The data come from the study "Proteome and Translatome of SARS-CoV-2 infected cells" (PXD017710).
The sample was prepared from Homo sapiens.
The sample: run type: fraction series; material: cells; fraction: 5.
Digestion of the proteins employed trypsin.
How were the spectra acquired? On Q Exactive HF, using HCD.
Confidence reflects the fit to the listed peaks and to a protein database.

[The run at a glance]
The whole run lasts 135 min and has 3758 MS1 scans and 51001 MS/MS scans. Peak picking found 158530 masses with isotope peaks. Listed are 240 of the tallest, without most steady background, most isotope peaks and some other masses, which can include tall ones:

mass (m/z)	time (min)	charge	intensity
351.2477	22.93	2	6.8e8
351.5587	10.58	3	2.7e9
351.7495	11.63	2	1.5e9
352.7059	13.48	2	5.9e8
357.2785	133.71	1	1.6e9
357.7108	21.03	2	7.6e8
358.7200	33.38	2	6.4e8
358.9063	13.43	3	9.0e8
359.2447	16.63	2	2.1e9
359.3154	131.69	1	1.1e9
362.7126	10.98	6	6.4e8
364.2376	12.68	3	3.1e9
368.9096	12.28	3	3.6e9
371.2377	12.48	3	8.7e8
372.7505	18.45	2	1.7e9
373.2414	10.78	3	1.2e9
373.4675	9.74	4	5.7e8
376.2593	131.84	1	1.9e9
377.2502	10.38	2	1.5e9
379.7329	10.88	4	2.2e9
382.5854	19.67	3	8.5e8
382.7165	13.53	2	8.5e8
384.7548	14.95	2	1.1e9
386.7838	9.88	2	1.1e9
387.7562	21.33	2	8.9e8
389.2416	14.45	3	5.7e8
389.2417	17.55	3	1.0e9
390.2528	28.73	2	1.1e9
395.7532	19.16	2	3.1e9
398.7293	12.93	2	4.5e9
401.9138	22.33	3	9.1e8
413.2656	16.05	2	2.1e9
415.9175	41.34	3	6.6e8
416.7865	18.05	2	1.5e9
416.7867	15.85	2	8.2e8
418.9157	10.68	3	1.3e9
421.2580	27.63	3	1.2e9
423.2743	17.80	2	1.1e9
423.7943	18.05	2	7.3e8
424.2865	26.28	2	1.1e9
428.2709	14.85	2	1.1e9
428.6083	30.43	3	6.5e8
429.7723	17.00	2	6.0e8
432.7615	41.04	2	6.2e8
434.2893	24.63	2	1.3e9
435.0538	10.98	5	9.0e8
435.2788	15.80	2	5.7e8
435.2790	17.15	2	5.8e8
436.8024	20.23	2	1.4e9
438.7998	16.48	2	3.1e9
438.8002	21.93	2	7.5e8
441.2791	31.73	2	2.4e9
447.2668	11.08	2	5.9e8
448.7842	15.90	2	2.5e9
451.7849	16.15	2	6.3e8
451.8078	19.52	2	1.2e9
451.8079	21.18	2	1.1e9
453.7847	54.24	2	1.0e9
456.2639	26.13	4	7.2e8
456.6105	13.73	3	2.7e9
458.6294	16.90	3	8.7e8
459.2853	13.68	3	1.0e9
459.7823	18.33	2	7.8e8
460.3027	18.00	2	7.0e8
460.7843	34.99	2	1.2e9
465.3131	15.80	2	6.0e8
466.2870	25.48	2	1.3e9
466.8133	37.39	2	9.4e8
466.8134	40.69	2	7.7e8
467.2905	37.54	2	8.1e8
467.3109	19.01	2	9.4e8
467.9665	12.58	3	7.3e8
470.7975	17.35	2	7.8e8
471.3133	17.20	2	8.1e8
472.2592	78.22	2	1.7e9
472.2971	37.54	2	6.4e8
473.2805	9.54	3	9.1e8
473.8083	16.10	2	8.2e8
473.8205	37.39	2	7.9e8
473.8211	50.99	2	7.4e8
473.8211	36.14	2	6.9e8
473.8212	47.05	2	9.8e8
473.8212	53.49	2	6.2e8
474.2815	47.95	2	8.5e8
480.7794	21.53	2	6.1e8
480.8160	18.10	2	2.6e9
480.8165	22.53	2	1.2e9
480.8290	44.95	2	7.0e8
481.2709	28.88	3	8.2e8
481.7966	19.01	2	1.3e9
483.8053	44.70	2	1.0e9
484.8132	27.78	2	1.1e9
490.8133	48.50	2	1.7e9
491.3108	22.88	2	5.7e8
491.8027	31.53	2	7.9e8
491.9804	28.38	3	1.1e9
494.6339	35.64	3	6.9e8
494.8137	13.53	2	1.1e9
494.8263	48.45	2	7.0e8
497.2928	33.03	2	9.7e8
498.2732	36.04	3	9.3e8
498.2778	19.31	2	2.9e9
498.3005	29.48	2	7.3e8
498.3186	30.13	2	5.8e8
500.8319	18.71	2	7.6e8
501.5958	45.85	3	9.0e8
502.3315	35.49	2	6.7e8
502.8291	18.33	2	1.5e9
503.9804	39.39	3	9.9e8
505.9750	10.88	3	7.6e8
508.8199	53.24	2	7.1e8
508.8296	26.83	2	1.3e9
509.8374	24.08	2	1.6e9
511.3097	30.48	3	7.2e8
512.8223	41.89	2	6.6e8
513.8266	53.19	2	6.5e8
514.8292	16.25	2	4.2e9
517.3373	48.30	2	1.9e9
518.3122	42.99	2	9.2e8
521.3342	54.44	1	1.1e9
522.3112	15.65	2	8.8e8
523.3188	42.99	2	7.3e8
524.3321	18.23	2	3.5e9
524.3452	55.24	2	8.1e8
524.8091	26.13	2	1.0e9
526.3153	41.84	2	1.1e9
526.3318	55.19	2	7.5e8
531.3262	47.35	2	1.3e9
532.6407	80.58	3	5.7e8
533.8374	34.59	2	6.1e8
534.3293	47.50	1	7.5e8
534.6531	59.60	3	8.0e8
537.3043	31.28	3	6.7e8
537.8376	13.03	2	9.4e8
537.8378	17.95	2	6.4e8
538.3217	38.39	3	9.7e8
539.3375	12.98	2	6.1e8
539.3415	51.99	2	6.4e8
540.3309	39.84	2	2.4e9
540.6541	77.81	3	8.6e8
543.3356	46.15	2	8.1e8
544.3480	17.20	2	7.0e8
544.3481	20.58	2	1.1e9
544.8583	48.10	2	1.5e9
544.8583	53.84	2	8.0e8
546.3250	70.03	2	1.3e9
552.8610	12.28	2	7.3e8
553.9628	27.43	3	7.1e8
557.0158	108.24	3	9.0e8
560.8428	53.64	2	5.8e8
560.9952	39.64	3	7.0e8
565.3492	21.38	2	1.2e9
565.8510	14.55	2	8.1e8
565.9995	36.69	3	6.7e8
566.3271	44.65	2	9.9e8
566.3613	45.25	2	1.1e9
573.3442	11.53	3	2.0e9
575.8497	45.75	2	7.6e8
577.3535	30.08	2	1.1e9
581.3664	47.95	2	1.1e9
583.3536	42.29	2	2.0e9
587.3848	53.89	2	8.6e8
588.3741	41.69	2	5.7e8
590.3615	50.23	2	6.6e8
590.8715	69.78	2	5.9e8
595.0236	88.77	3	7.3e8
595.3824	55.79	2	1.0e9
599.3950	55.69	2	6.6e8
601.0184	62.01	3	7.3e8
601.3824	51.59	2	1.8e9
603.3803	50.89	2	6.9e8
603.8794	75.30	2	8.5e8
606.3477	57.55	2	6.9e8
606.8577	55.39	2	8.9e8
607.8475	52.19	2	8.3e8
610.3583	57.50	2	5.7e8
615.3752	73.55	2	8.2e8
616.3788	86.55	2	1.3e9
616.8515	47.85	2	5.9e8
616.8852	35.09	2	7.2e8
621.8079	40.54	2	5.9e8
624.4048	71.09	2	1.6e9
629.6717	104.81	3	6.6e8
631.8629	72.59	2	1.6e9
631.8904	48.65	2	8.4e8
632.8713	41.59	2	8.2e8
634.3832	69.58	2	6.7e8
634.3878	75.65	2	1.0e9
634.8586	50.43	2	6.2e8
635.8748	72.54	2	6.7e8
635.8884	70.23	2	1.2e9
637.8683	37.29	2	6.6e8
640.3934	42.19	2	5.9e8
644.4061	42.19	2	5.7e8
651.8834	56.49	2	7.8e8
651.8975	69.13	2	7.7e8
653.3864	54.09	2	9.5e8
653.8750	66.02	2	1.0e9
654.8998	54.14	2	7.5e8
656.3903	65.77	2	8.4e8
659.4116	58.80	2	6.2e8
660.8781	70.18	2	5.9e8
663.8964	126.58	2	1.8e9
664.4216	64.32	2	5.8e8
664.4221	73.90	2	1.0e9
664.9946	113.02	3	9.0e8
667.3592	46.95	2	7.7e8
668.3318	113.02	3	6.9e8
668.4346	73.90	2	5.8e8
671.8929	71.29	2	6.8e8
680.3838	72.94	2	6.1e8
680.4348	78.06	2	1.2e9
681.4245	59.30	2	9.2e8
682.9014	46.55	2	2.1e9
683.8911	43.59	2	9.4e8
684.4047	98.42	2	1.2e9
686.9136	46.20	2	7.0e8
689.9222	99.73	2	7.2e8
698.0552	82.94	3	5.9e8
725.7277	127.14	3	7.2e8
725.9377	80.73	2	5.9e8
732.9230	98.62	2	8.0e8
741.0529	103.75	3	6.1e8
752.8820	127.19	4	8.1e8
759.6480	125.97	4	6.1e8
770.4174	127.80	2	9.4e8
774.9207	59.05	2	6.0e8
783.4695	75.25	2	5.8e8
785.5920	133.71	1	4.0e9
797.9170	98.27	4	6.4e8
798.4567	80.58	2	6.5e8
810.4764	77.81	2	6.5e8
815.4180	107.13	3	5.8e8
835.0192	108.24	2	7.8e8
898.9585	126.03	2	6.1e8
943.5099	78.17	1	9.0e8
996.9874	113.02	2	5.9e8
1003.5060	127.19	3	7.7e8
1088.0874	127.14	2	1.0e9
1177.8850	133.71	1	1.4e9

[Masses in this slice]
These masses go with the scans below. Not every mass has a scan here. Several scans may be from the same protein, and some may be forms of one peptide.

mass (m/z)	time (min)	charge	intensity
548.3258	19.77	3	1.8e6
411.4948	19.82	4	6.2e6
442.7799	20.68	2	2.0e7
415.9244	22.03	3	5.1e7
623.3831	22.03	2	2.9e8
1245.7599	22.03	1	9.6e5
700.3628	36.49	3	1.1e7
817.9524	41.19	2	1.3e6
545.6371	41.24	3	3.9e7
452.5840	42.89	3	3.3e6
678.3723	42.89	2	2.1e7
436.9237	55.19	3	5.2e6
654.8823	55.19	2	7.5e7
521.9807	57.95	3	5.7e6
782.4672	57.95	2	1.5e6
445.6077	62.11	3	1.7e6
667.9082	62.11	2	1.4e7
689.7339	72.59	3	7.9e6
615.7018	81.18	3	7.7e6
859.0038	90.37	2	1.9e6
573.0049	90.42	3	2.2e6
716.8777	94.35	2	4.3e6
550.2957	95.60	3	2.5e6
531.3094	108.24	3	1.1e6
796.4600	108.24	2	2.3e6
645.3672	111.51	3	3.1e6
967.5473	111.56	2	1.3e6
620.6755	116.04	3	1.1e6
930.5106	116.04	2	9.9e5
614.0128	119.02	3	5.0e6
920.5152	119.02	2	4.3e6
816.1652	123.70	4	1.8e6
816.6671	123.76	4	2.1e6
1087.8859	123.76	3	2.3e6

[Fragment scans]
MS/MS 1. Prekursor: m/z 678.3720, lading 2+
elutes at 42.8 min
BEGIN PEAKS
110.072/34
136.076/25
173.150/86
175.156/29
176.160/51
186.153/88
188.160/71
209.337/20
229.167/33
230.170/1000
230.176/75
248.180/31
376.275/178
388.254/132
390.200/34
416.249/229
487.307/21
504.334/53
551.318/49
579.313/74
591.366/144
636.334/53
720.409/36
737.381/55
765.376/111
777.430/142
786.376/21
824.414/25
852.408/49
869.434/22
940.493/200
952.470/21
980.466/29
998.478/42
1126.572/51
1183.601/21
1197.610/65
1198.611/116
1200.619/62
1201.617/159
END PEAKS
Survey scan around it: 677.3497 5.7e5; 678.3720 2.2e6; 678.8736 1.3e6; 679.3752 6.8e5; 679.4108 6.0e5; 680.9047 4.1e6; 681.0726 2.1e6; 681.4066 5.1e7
Interpreted peaks: y1 = 376.275; y2 = 504.334; y3 = 591.366; y4 = 720.409; y5 = 777.430; y6 = 940.493; b1 = 416.249; b2 = 579.313; b3 = 636.334; b4 = 765.376; b5 = 852.408; b6 = 980.466; y2-NH3 = 487.307; a1 = 388.254; a2 = 551.318; a4 = 737.381; a5 = 824.414; a6 = 952.470; imm(Y) = 136.076; cleaved tag = 230.170
Plausible peptides:
* (tmt)-WYGESQK(tmt) [secure, 99%]
Source protein: Outer mitochondrial transmembrane helix translocase (ATAD1, Q8NBU5)

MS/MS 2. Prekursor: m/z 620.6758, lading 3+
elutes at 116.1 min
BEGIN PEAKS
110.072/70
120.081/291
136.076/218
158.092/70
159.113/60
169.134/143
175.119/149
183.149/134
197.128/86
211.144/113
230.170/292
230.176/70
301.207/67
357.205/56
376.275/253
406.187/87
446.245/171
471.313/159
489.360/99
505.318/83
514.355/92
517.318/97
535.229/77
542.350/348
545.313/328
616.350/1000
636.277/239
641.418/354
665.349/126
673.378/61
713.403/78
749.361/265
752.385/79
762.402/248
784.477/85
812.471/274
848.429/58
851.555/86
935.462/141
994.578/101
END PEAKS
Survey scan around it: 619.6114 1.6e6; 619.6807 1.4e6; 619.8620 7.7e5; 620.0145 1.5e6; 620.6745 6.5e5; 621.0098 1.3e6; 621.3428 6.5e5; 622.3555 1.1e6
Interpreted peaks: y1 = 175.119; y3 = 406.187; y4 = 535.229; y5 = 636.277; y6 = 749.361; y7 = 848.429; y8 = 935.462; b2 = 446.245; b3 = 545.313; b4 = 616.350; b5 = 713.403; b6 = 812.471; y1-NH3 = 158.092; b8-H2O = 994.578; a3 = 517.318; a6 = 784.477; int. PV-CO = 169.134; int. PV = 197.128; cleaved tag = 230.170
Plausible peptides:
* (tmt)-ESVAPVLSVLTEC(cam)AR [secure, 99%]
Source protein: Chaperone Ric-8A (RIC8A, Q9NPQ8)

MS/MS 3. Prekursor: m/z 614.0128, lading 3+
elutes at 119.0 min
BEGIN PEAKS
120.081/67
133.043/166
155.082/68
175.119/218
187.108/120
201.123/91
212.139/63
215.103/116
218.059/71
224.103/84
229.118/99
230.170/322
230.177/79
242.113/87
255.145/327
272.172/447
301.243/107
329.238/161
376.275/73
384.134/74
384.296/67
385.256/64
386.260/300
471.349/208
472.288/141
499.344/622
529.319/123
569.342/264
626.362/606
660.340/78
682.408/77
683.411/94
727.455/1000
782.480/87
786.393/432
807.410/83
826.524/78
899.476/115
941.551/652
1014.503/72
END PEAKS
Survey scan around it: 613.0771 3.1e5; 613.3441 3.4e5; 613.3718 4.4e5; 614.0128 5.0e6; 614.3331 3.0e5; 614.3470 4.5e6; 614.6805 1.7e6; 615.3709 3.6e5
Interpreted peaks: y1 = 175.119; y2 = 272.172; y3 = 385.256; y4 = 472.288; y5 = 569.342; y6 = 626.362; y7 = 786.393; y8 = 899.476; y9 = 1014.503; b1 = 329.238; b2 = 386.260; b3 = 499.344; b5 = 727.455; b6 = 826.524; b7 = 941.551; y2-NH3 = 255.145; a1 = 301.243; a3 = 471.349; int. GP = 155.082; int. DV-CO = 187.108; int. SI = 201.123; int. DV = 215.103; int. C(cam)G = 218.059; int. GPS-H2O = 224.103; int. LD = 229.118; int. GPS = 242.113; imm(C(cam)) = 133.043; cleaved tag = 230.170
Plausible peptides:
* (tmt)-VGILDVDLC(cam)GPSIPR [secure, 99%]
Source protein: Cytosolic Fe-S cluster assembly factor NUBP2 (NUBP2, Q9Y5Y2)

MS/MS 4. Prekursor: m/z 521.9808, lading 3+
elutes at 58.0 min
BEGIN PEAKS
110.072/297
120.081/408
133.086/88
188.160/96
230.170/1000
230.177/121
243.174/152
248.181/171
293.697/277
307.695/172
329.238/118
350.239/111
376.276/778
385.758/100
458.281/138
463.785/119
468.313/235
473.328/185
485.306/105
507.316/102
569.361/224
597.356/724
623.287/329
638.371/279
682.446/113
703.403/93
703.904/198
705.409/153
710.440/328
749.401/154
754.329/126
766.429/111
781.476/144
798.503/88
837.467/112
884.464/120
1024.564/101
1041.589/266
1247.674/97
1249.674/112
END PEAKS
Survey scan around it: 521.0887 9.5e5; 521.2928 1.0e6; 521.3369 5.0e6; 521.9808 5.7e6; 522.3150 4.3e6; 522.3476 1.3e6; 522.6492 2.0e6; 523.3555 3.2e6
Interpreted peaks: y1 = 376.276; y3 = 638.371; y4 = 766.429; y5 = 837.467; b1 = 329.238; b2^2 = 243.174; b3^2 = 307.695; b5 = 798.503; b6^2 = 463.785; b7 = 1041.589; y4-NH3 = 749.401; b2-NH3 = 468.313; b3-NH3 = 597.356; b4-NH3 = 710.440; b5-NH3 = 781.476; b7-NH3 = 1024.564; imm(F) = 120.081; cleaved tag = 230.170
Plausible peptides:
* (tmt)-VREIAQDFK(tmt) [secure, 99%]
Source protein: Histone H3.2 (H3C15, Q71DI3) (or a close relative)

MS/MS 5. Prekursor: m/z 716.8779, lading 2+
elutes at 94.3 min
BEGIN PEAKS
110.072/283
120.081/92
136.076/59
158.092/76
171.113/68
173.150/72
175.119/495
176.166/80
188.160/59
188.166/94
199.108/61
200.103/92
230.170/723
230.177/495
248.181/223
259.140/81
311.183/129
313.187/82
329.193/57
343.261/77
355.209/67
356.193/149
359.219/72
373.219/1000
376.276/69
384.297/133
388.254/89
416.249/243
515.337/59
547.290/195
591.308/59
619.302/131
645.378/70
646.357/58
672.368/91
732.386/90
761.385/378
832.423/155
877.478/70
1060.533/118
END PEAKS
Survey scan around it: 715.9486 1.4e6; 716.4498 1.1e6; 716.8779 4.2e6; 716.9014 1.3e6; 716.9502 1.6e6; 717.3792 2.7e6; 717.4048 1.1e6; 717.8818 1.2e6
Interpreted peaks: y1 = 175.119; y3 = 373.219; y6 = 672.368; b1 = 416.249; b2 = 547.290; b3 = 646.357; b4 = 761.385; b5 = 832.423; b7 = 1060.533; y1-NH3 = 158.092; y2-NH3 = 259.140; y3-H2O = 355.209; y3-NH3 = 356.193; a1 = 388.254; int. PT-CO = 171.113; int. PT = 199.108; cleaved tag = 230.170
Plausible peptides:
* (tmt)-WMVDAIDPTR [secure, 99%]
Source protein: Outer mitochondrial transmembrane helix translocase (ATAD1, Q8NBU5)

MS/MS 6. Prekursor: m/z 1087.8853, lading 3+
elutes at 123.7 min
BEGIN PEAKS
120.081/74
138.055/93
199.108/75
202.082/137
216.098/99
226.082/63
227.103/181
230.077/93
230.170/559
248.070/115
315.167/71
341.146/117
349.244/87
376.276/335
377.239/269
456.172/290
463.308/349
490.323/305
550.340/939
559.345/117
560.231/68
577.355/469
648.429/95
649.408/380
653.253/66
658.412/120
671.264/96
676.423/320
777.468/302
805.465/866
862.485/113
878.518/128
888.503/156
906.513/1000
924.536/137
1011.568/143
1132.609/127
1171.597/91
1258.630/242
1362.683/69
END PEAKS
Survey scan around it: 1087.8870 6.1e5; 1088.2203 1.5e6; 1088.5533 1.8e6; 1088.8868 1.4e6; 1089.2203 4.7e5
Interpreted peaks: y1 = 376.276; y2 = 463.308; y3 = 550.340; y4 = 649.408; y5 = 777.468; y6 = 924.536; y7 = 1011.568; y8 = 1171.597; y9 = 1258.630; b1 = 377.239; b2 = 490.323; b3 = 577.355; b4 = 676.423; b5 = 805.465; b6 = 906.513; b8 = 1132.609; b3-H2O = 559.345; b4-H2O = 658.412; b6-H2O = 888.503; a1 = 349.244; a4 = 648.429; a6 = 878.518; int. TP = 199.108; int. SN = 202.082; int. SQ = 216.098; int. PE = 227.103; int. ND = 230.077; int. SC(cam) = 248.070; int. LSN = 315.167; int. PEN = 341.146; int. PEND = 456.172; int. PENDSQ = 671.264; imm(F) = 120.081; cleaved tag = 230.170
Plausible peptides:
* (tmt)-FLSVETPENDSQLSNISC(cam)SFQVSSK(tmt) [secure, 99%]
Source protein: N-myc-interactor (NMI, Q13287)

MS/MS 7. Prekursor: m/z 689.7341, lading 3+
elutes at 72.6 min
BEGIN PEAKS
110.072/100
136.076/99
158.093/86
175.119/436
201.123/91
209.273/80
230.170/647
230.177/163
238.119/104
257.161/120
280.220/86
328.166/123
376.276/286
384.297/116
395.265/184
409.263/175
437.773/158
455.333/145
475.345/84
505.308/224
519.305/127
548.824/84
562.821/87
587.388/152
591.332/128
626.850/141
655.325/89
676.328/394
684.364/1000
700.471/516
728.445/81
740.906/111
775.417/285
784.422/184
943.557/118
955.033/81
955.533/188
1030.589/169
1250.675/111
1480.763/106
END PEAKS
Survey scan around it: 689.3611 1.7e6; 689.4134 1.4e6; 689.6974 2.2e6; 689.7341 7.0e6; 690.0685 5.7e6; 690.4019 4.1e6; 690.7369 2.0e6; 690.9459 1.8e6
Interpreted peaks: y1 = 175.119; y5 = 587.388; y6 = 700.471; y9 = 943.557; y10 = 1030.589; y12 = 1250.675; y14 = 1480.763; b3^2 = 409.263; b4^2 = 437.773; b5^2 = 519.305; b6^2 = 562.821; b7^2 = 591.332; b8^2 = 626.850; b9^2 = 684.364; b10^2 = 740.906; b11^2 = 784.422; y1-NH3 = 158.093; y2-NH3 = 257.161; b11-H2O^2 = 775.417; int. IS = 201.123; imm(Y) = 136.076; cleaved tag = 230.170
Plausible peptides:
* (tmt)-K(tmt)TEGYSGADISIIVR [secure, 99%]
Source protein: Vacuolar protein sorting-associated protein 4A (VPS4A, Q9UN37)

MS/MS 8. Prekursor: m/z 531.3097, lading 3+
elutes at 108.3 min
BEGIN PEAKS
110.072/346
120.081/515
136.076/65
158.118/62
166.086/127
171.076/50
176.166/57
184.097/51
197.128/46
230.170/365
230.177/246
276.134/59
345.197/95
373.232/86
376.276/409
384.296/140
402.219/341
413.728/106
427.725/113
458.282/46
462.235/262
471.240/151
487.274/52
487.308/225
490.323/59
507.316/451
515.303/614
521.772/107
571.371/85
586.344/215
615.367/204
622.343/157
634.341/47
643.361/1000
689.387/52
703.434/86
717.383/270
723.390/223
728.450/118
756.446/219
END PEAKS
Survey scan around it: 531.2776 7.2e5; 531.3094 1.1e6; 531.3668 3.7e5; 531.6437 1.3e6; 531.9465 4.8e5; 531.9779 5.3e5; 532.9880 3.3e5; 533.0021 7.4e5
Interpreted peaks: y1 = 376.276; y2 = 507.316; y3 = 622.343; y4 = 723.390; b1 = 345.197; b2 = 402.219; b3 = 515.303; b4 = 643.361; b5 = 756.446; a3 = 487.308; a4 = 615.367; a5 = 728.450; cleaved tag = 230.170
Plausible peptides:
* (tmt)-DGLQLLTDMK(tmt) [secure, 99%]
Source protein: Pentatricopeptide repeat-containing protein 1, mitochondrial (PTCD1, O75127)

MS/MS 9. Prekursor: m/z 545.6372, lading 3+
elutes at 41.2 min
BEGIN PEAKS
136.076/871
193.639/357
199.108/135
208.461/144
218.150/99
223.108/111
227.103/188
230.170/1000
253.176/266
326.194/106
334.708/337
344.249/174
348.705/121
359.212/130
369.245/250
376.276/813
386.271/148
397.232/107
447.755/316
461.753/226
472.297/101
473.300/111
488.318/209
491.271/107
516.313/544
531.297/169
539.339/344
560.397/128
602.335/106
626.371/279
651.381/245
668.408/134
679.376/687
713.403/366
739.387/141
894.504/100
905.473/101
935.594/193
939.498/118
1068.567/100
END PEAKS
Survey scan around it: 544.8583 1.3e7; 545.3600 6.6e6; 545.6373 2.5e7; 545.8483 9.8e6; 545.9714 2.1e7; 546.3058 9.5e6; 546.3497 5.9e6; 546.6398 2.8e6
Interpreted peaks: y1 = 376.276; y2 = 539.339; y3 = 626.371; y4 = 713.403; y6 = 939.498; b1 = 386.271; b1^2 = 193.639; b3^2 = 348.705; b4^2 = 397.232; b5^2 = 461.753; b2-NH3 = 516.313; b3-NH3 = 679.376; b5-NH3 = 905.473; a3 = 668.408; int. PE-CO = 199.108; int. PE = 227.103; imm(Y) = 136.076; cleaved tag = 230.170
Plausible peptides:
* (tmt)-RFYPESSYK(tmt) [secure, 99%]
Source protein: Occludin (OCLN, Q16625)

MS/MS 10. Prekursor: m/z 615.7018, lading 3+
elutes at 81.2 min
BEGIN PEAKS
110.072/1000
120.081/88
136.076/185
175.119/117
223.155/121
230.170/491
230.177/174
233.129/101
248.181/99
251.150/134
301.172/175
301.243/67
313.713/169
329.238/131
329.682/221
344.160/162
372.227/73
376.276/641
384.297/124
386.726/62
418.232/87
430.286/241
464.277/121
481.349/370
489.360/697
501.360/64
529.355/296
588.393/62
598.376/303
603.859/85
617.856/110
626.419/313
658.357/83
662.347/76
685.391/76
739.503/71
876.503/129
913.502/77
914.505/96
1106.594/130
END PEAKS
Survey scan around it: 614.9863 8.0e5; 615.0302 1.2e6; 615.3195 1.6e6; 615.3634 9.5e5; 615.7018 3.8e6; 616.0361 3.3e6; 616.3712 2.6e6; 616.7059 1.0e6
Interpreted peaks: y1 = 376.276; y2 = 489.360; y3 = 626.419; y3^2 = 313.713; y4 = 739.503; b1 = 329.238; b2 = 430.286; b3 = 529.355; b6 = 876.503; b8 = 1106.594; b4-H2O = 598.376; a1 = 301.243; a3 = 501.360; int. IH-CO = 223.155; int. IH = 251.150; imm(H) = 110.072; imm(Y) = 136.076; cleaved tag = 230.170
Plausible peptides:
* (tmt)-VTVSPYTEIHLK(tmt) [secure, 99%]
Source protein: N-myc-interactor (NMI, Q13287)

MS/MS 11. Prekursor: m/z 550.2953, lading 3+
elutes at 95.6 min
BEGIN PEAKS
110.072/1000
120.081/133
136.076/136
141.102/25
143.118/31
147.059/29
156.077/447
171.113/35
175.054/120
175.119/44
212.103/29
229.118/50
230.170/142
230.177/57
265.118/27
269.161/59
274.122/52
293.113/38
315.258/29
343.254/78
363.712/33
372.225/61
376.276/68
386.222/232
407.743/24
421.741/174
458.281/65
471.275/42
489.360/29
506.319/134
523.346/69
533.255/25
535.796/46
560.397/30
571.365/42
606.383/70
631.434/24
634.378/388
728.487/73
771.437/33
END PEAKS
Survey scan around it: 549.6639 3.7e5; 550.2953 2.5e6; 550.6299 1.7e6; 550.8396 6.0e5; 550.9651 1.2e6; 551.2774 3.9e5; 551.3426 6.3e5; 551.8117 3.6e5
Interpreted peaks: y1 = 156.077; y2 = 269.161; b1 = 343.254; b2 = 506.319; b3 = 634.378; b4 = 771.437; b4^2 = 386.222; b5^2 = 421.741; b6^2 = 471.275; b7^2 = 535.796; a1 = 315.258; a3 = 606.383; int. AV-CO = 143.118; int. AV = 171.113; int. VE = 229.118; int. EY-CO = 265.118; int. EY = 293.113; imm(H) = 110.072; imm(F) = 120.081; imm(Y) = 136.076; cleaved tag = 230.170
Plausible peptides:
* (tmt)-LYQHAVEYFLH [secure, 99%]
Source protein: Vacuolar protein sorting-associated protein 4A (VPS4A, Q9UN37)

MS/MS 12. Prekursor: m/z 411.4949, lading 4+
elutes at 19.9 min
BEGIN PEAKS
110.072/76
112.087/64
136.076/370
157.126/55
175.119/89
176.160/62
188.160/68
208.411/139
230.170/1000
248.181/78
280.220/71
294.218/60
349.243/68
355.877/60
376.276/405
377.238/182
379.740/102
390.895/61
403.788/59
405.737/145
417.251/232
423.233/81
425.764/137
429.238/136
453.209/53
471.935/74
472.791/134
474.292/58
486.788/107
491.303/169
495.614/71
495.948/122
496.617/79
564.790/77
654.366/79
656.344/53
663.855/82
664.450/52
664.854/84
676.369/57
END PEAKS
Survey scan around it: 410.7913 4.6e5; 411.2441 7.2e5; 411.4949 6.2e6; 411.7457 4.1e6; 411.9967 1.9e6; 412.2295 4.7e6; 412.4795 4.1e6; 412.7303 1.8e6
Interpreted peaks: y1 = 376.276; y2 = 491.303; y3 = 654.366; y4^2 = 405.737; b1^2 = 294.218; b3^2 = 417.251; b6^3 = 423.233; b4-NH3^2 = 486.788; imm(R-NH3) = 112.087; imm(Y) = 136.076; cleaved tag = 230.170
Plausible peptides:
* (tmt)-K(tmt)MDRYDK(tmt) [secure, 99%]
Source protein: Occludin (OCLN, Q16625)

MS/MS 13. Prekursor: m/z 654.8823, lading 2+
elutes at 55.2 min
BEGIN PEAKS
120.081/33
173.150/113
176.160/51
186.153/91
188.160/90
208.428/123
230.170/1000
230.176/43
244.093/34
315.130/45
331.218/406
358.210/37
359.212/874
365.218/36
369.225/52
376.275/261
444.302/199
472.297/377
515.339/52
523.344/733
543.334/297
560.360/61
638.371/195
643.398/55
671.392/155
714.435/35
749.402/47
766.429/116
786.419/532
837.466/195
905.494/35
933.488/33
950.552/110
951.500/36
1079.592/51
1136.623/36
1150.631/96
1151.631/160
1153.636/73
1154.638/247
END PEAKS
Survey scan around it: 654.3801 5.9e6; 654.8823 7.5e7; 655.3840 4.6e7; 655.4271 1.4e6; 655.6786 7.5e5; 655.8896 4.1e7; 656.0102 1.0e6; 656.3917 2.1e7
Against scan 4, the neutral mass is about 255.17 Da lighter. Recurring here: that scan's y1, y3, y4 and y5. Moved by the same mass: scan 4's b5 to 543.334 (b3 here), b7 to 786.419 (b5 here).
Interpreted peaks: y1 = 376.275; y2 = 523.344; y3 = 638.371; y4 = 766.429; y5 = 837.466; y6 = 950.552; b1 = 359.212; b2 = 472.297; b3 = 543.334; b4 = 671.392; b5 = 786.419; b6 = 933.488; y4-NH3 = 749.402; a1 = 331.218; a2 = 444.302; a3 = 515.339; a4 = 643.398; a6 = 905.494; int. QD = 244.093; int. AQD = 315.130; imm(F) = 120.081; cleaved tag = 230.170
Plausible peptides:
* (tmt)-EIAQDFK(tmt) [secure, 99%]
Source protein: Histone H3.2 (H3C15, Q71DI3) (or a close relative)

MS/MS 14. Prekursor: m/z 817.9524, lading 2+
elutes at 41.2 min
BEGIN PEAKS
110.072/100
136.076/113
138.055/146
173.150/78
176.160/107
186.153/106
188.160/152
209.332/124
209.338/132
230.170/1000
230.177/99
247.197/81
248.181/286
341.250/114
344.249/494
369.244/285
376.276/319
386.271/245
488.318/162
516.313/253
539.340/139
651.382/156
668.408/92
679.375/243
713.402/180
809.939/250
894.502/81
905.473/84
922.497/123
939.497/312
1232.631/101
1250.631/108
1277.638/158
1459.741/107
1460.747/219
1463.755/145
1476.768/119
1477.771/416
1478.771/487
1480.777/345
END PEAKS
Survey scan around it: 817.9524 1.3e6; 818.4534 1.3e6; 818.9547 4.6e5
Same neutral mass as scan 9, in a different charge state and at about the same time. Shared peaks include that scan's b1, y1, y2, y4 and y6.
Interpreted peaks: y1 = 376.276; y2 = 539.340; y4 = 713.402; y6 = 939.497; b1 = 386.271; b5 = 922.497; b2-NH3 = 516.313; b3-NH3 = 679.375; b5-NH3 = 905.473; a3 = 668.408; a5 = 894.502; imm(Y) = 136.076; cleaved tag = 230.170
Plausible peptides:
* (tmt)-RFYPESSYK(tmt) [secure, 99%]
Source protein: Occludin (OCLN, Q16625)

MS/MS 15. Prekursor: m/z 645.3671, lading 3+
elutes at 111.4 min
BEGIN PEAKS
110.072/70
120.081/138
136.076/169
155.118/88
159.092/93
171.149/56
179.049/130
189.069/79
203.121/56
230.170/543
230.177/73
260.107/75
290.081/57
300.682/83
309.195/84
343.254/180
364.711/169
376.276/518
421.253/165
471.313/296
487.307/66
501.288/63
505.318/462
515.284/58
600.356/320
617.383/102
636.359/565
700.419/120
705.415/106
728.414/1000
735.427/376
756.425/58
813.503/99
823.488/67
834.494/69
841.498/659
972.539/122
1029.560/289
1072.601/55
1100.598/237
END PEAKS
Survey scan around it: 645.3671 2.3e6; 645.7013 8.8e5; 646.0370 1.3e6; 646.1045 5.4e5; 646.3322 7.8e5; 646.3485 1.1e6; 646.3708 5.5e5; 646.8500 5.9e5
Interpreted peaks: y1 = 376.276; y2 = 505.318; y3 = 636.359; y4 = 735.427; y5 = 834.494; b1 = 343.254; b2 = 471.313; b3 = 600.356; b4 = 728.414; b5 = 841.498; b6 = 972.539; b7 = 1029.560; b8 = 1100.598; y2-H2O = 487.307; b5-H2O = 823.488; a4 = 700.419; a5 = 813.503; a8 = 1072.601; int. MG = 189.069; int. MGA = 260.107; cleaved tag = 230.170
Plausible peptides:
* (tmt)-LQEQLMGAVVMEK(tmt) [secure, 99%]
Source protein: Vacuolar protein sorting-associated protein 4A (VPS4A, Q9UN37)

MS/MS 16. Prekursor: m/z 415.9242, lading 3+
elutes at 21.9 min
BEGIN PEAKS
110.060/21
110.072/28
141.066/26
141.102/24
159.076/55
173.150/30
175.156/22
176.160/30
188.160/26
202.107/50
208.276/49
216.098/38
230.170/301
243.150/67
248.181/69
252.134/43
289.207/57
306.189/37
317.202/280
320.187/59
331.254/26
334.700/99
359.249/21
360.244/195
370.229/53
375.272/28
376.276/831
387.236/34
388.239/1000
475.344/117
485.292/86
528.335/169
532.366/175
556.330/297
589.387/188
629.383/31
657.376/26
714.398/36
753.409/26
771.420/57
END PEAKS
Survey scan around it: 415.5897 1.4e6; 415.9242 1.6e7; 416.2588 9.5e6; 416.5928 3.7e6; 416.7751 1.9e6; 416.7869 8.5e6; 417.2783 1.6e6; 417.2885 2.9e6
Interpreted peaks: y1 = 376.276; y2 = 475.344; y3 = 532.366; y4 = 589.387; b1 = 317.202; b2 = 388.239; b3 = 485.292; b4 = 556.330; b5 = 657.376; b6 = 714.398; b7 = 771.420; y1-NH3 = 359.249; b2-H2O = 370.229; b7-H2O = 753.409; a1 = 289.207; a2 = 360.244; a4 = 528.335; a5 = 629.383; int. TG-H2O = 141.066; int. TG = 159.076; int. TGG = 216.098; cleaved tag = 230.170
Plausible peptides:
* (tmt)-SAPATGGVK(tmt) [secure, 99%]
Source protein: Histone H3.2 (H3C15, Q71DI3) (or a close relative)

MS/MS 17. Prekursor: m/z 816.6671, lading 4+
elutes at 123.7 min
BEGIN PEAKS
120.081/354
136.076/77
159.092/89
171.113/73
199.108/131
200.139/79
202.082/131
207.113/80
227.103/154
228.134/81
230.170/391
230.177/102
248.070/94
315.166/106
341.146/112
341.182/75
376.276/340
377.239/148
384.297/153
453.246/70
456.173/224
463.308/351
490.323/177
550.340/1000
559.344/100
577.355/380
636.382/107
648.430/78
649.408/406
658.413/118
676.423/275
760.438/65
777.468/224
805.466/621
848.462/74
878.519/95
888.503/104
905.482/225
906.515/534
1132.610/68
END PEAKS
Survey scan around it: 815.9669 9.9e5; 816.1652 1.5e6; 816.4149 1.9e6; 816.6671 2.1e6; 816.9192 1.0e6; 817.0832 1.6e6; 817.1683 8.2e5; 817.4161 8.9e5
Interpreted peaks: y1 = 376.276; y2 = 463.308; y3 = 550.340; y4 = 649.408; y5 = 777.468; b1 = 377.239; b2 = 490.323; b3 = 577.355; b4 = 676.423; b5 = 805.466; b6 = 906.515; b8 = 1132.610; y5-NH3 = 760.438; b3-H2O = 559.344; b4-H2O = 658.413; b6-H2O = 888.503; a4 = 648.430; a6 = 878.519; int. TP-CO = 171.113; int. TP = 199.108; int. NI-CO = 200.139; int. SN = 202.082; int. PE = 227.103; int. NI = 228.134; int. SC(cam) = 248.070; int. LSN = 315.166; int. PEN = 341.146; int. PEND = 456.173; imm(F) = 120.081; cleaved tag = 230.170
Plausible peptides:
* (tmt)-FLSVETPENDSQLSNISC(cam)SFQVSSK(tmt) as its M+2 isotope [secure, 98%]
Source protein: N-myc-interactor (NMI, Q13287)

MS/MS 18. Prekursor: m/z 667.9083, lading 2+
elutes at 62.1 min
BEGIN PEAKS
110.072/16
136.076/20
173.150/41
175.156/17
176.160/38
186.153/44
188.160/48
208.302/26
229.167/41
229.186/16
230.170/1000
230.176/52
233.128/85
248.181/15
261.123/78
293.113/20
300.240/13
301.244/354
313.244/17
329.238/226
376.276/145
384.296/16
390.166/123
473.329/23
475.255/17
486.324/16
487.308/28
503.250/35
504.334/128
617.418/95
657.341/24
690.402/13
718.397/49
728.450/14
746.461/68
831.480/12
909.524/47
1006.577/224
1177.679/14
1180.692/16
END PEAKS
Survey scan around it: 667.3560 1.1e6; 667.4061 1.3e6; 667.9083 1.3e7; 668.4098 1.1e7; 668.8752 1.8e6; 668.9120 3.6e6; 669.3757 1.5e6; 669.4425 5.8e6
Interpreted peaks: y1 = 376.276; y2 = 504.334; y3 = 617.418; y4 = 746.461; y5 = 909.524; y6 = 1006.577; b1 = 329.238; b4 = 718.397; b5 = 831.480; y2-H2O = 486.324; y2-NH3 = 487.308; y4-H2O = 728.450; a1 = 301.244; a4 = 690.402; int. PY-CO = 233.128; int. PY = 261.123; int. YE = 293.113; int. PYE = 390.166; int. PYEI = 503.250; imm(Y) = 136.076; cleaved tag = 230.170
Plausible peptides:
* (tmt)-VPYEIQK(tmt) [secure, 99%]
Source protein: N-myc-interactor (NMI, Q13287)

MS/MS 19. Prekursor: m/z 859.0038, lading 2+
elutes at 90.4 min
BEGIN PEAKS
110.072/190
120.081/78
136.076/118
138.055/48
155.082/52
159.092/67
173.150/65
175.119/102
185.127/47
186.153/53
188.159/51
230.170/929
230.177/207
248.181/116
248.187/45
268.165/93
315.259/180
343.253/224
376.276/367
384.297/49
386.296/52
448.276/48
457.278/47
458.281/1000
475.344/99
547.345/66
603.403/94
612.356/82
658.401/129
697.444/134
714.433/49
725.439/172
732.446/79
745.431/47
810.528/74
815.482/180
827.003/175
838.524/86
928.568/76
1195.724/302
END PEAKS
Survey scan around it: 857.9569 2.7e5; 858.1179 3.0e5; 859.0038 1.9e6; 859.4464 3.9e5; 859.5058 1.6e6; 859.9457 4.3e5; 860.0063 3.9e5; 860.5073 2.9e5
Interpreted peaks: y1 = 376.276; y2 = 475.344; y3 = 603.403; y4 = 732.446; b1 = 343.253; b2 = 458.281; b4 = 612.356; b5 = 725.439; b6 = 838.524; y4-H2O = 714.433; y5-CH4SO = 815.482; y6-CH4SO = 928.568; y9-CH4SO = 1195.724; a1 = 315.259; a5 = 697.444; a6 = 810.528; precursor-CH4SO^2 = 827.003; int. PG = 155.082; int. PGL = 268.165; cleaved tag = 230.170
Plausible peptides:
* (tmt)-LDPGLIM(ox)EQVK(tmt) [secure, 99%]
Source protein: Mitochondrial import inner membrane translocase subunit Tim13 (TIMM13, Q9Y5L4)

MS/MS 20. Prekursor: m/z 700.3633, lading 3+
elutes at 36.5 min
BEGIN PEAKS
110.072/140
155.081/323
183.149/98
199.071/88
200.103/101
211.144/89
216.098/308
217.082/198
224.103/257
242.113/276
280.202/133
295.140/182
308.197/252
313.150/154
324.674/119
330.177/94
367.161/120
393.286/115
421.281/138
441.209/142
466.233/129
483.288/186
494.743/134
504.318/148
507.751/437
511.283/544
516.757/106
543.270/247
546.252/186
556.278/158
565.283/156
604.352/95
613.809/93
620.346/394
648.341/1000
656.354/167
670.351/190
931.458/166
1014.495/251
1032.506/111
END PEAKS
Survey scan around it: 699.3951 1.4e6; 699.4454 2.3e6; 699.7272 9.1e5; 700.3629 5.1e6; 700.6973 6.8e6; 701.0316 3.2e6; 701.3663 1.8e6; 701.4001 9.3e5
Interpreted peaks: y6 = 546.252; b3 = 511.283; b4 = 648.341; b4^2 = 324.674; b7 = 931.458; b7^2 = 466.233; b8 = 1032.506; b8^2 = 516.757; b9^2 = 565.283; b10^2 = 613.809; b11^2 = 670.351; y2-H2O = 216.098; y2-NH3 = 217.082; b8-H2O = 1014.495; b8-H2O^2 = 507.751; b9-H2O^2 = 556.278; a3 = 483.288; a4 = 620.346; int. PG = 155.081; int. PL-CO = 183.149; int. AQ = 200.103; int. PL = 211.144; int. PGS-H2O = 224.103; int. PGS = 242.113; int. PPL = 308.197; int. PGSA = 313.150; int. PPLI = 421.281; int. PGSAQ = 441.209; imm(H) = 110.072
Plausible peptides:
* (tmt)-SGHHPGETPPLITPGSAQS [probable, 90%]
Source protein: FXYD domain-containing ion transport regulator 3 (FXYD3, Q14802)

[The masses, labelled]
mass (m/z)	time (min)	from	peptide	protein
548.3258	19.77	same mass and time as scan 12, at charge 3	(tmt)-K(tmt)MDRYDK(tmt)	OCLN
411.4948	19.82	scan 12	(tmt)-K(tmt)MDRYDK(tmt)	OCLN
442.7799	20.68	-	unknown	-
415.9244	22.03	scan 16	(tmt)-SAPATGGVK(tmt)	H3C15 (or a close relative)
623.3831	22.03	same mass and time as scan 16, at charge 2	(tmt)-SAPATGGVK(tmt)	H3C15 (or a close relative)
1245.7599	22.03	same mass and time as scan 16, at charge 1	(tmt)-SAPATGGVK(tmt)	H3C15 (or a close relative)
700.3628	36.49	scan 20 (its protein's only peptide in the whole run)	(tmt)-SGHHPGETPPLITPGSAQS	FXYD3 (rests on one peptide)
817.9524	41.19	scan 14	(tmt)-RFYPESSYK(tmt)	OCLN
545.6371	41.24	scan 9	(tmt)-RFYPESSYK(tmt)	OCLN
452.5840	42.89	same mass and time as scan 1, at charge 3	(tmt)-WYGESQK(tmt)	ATAD1
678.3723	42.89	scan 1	(tmt)-WYGESQK(tmt)	ATAD1
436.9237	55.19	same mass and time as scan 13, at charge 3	(tmt)-EIAQDFK(tmt)	H3C15 (or a close relative)
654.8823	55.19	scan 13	(tmt)-EIAQDFK(tmt)	H3C15 (or a close relative)
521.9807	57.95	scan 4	(tmt)-VREIAQDFK(tmt)	H3C15 (or a close relative)
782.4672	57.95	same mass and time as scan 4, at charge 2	(tmt)-VREIAQDFK(tmt)	H3C15 (or a close relative)
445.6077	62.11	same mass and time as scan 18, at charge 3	(tmt)-VPYEIQK(tmt)	NMI
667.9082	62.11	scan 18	(tmt)-VPYEIQK(tmt)	NMI
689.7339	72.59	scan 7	(tmt)-K(tmt)TEGYSGADISIIVR	VPS4A
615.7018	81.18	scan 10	(tmt)-VTVSPYTEIHLK(tmt)	NMI
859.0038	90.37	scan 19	(tmt)-LDPGLIM(ox)EQVK(tmt)	TIMM13
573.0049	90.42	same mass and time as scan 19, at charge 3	(tmt)-LDPGLIM(ox)EQVK(tmt)	TIMM13
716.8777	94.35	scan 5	(tmt)-WMVDAIDPTR	ATAD1
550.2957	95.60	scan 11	(tmt)-LYQHAVEYFLH	VPS4A
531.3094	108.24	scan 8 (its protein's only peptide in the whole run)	(tmt)-DGLQLLTDMK(tmt)	PTCD1 (rests on one peptide)
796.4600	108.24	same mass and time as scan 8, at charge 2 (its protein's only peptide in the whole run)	(tmt)-DGLQLLTDMK(tmt)	PTCD1 (rests on one peptide)
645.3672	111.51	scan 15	(tmt)-LQEQLMGAVVMEK(tmt)	VPS4A
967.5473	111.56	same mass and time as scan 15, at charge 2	(tmt)-LQEQLMGAVVMEK(tmt)	VPS4A
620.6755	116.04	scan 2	(tmt)-ESVAPVLSVLTEC(cam)AR	RIC8A
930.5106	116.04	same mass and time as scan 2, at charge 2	(tmt)-ESVAPVLSVLTEC(cam)AR	RIC8A
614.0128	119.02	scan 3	(tmt)-VGILDVDLC(cam)GPSIPR	NUBP2
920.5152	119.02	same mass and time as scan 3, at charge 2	(tmt)-VGILDVDLC(cam)GPSIPR	NUBP2
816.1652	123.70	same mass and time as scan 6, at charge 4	(tmt)-FLSVETPENDSQLSNISC(cam)SFQVSSK(tmt)	NMI
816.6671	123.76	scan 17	(tmt)-FLSVETPENDSQLSNISC(cam)SFQVSSK(tmt) as its M+2 isotope	NMI
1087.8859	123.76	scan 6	(tmt)-FLSVETPENDSQLSNISC(cam)SFQVSSK(tmt)	NMI

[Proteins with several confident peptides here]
- Scans 1 and 5: 2 peptides of Outer mitochondrial transmembrane helix translocase (ATAD1, Q8NBU5). These scans cover residues 36-45 and 166-172 of its 361 residues.
- Scans 4, 13 and 16: 3 peptides of Histone H3.2 (H3C15, Q71DI3). These scans cover residues 29-37 and 72-80 of its 136 residues. Each could also come from a close relative.
- Scans 6, 10, 17 and 18: 3 peptides of N-myc-interactor (NMI, Q13287). These scans cover residues 71-102 and 233-244 of its 307 residues.
- Scans 7, 11 and 15: 3 peptides of Vacuolar protein sorting-associated protein 4A (VPS4A, Q9UN37). These scans cover residues 31-41, 109-121 and 325-339 of its 437 residues.
- Scans 9, 12 and 14: 2 peptides of Occludin (OCLN, Q16625). These scans cover residues 270-276 and 335-343 of its 522 residues.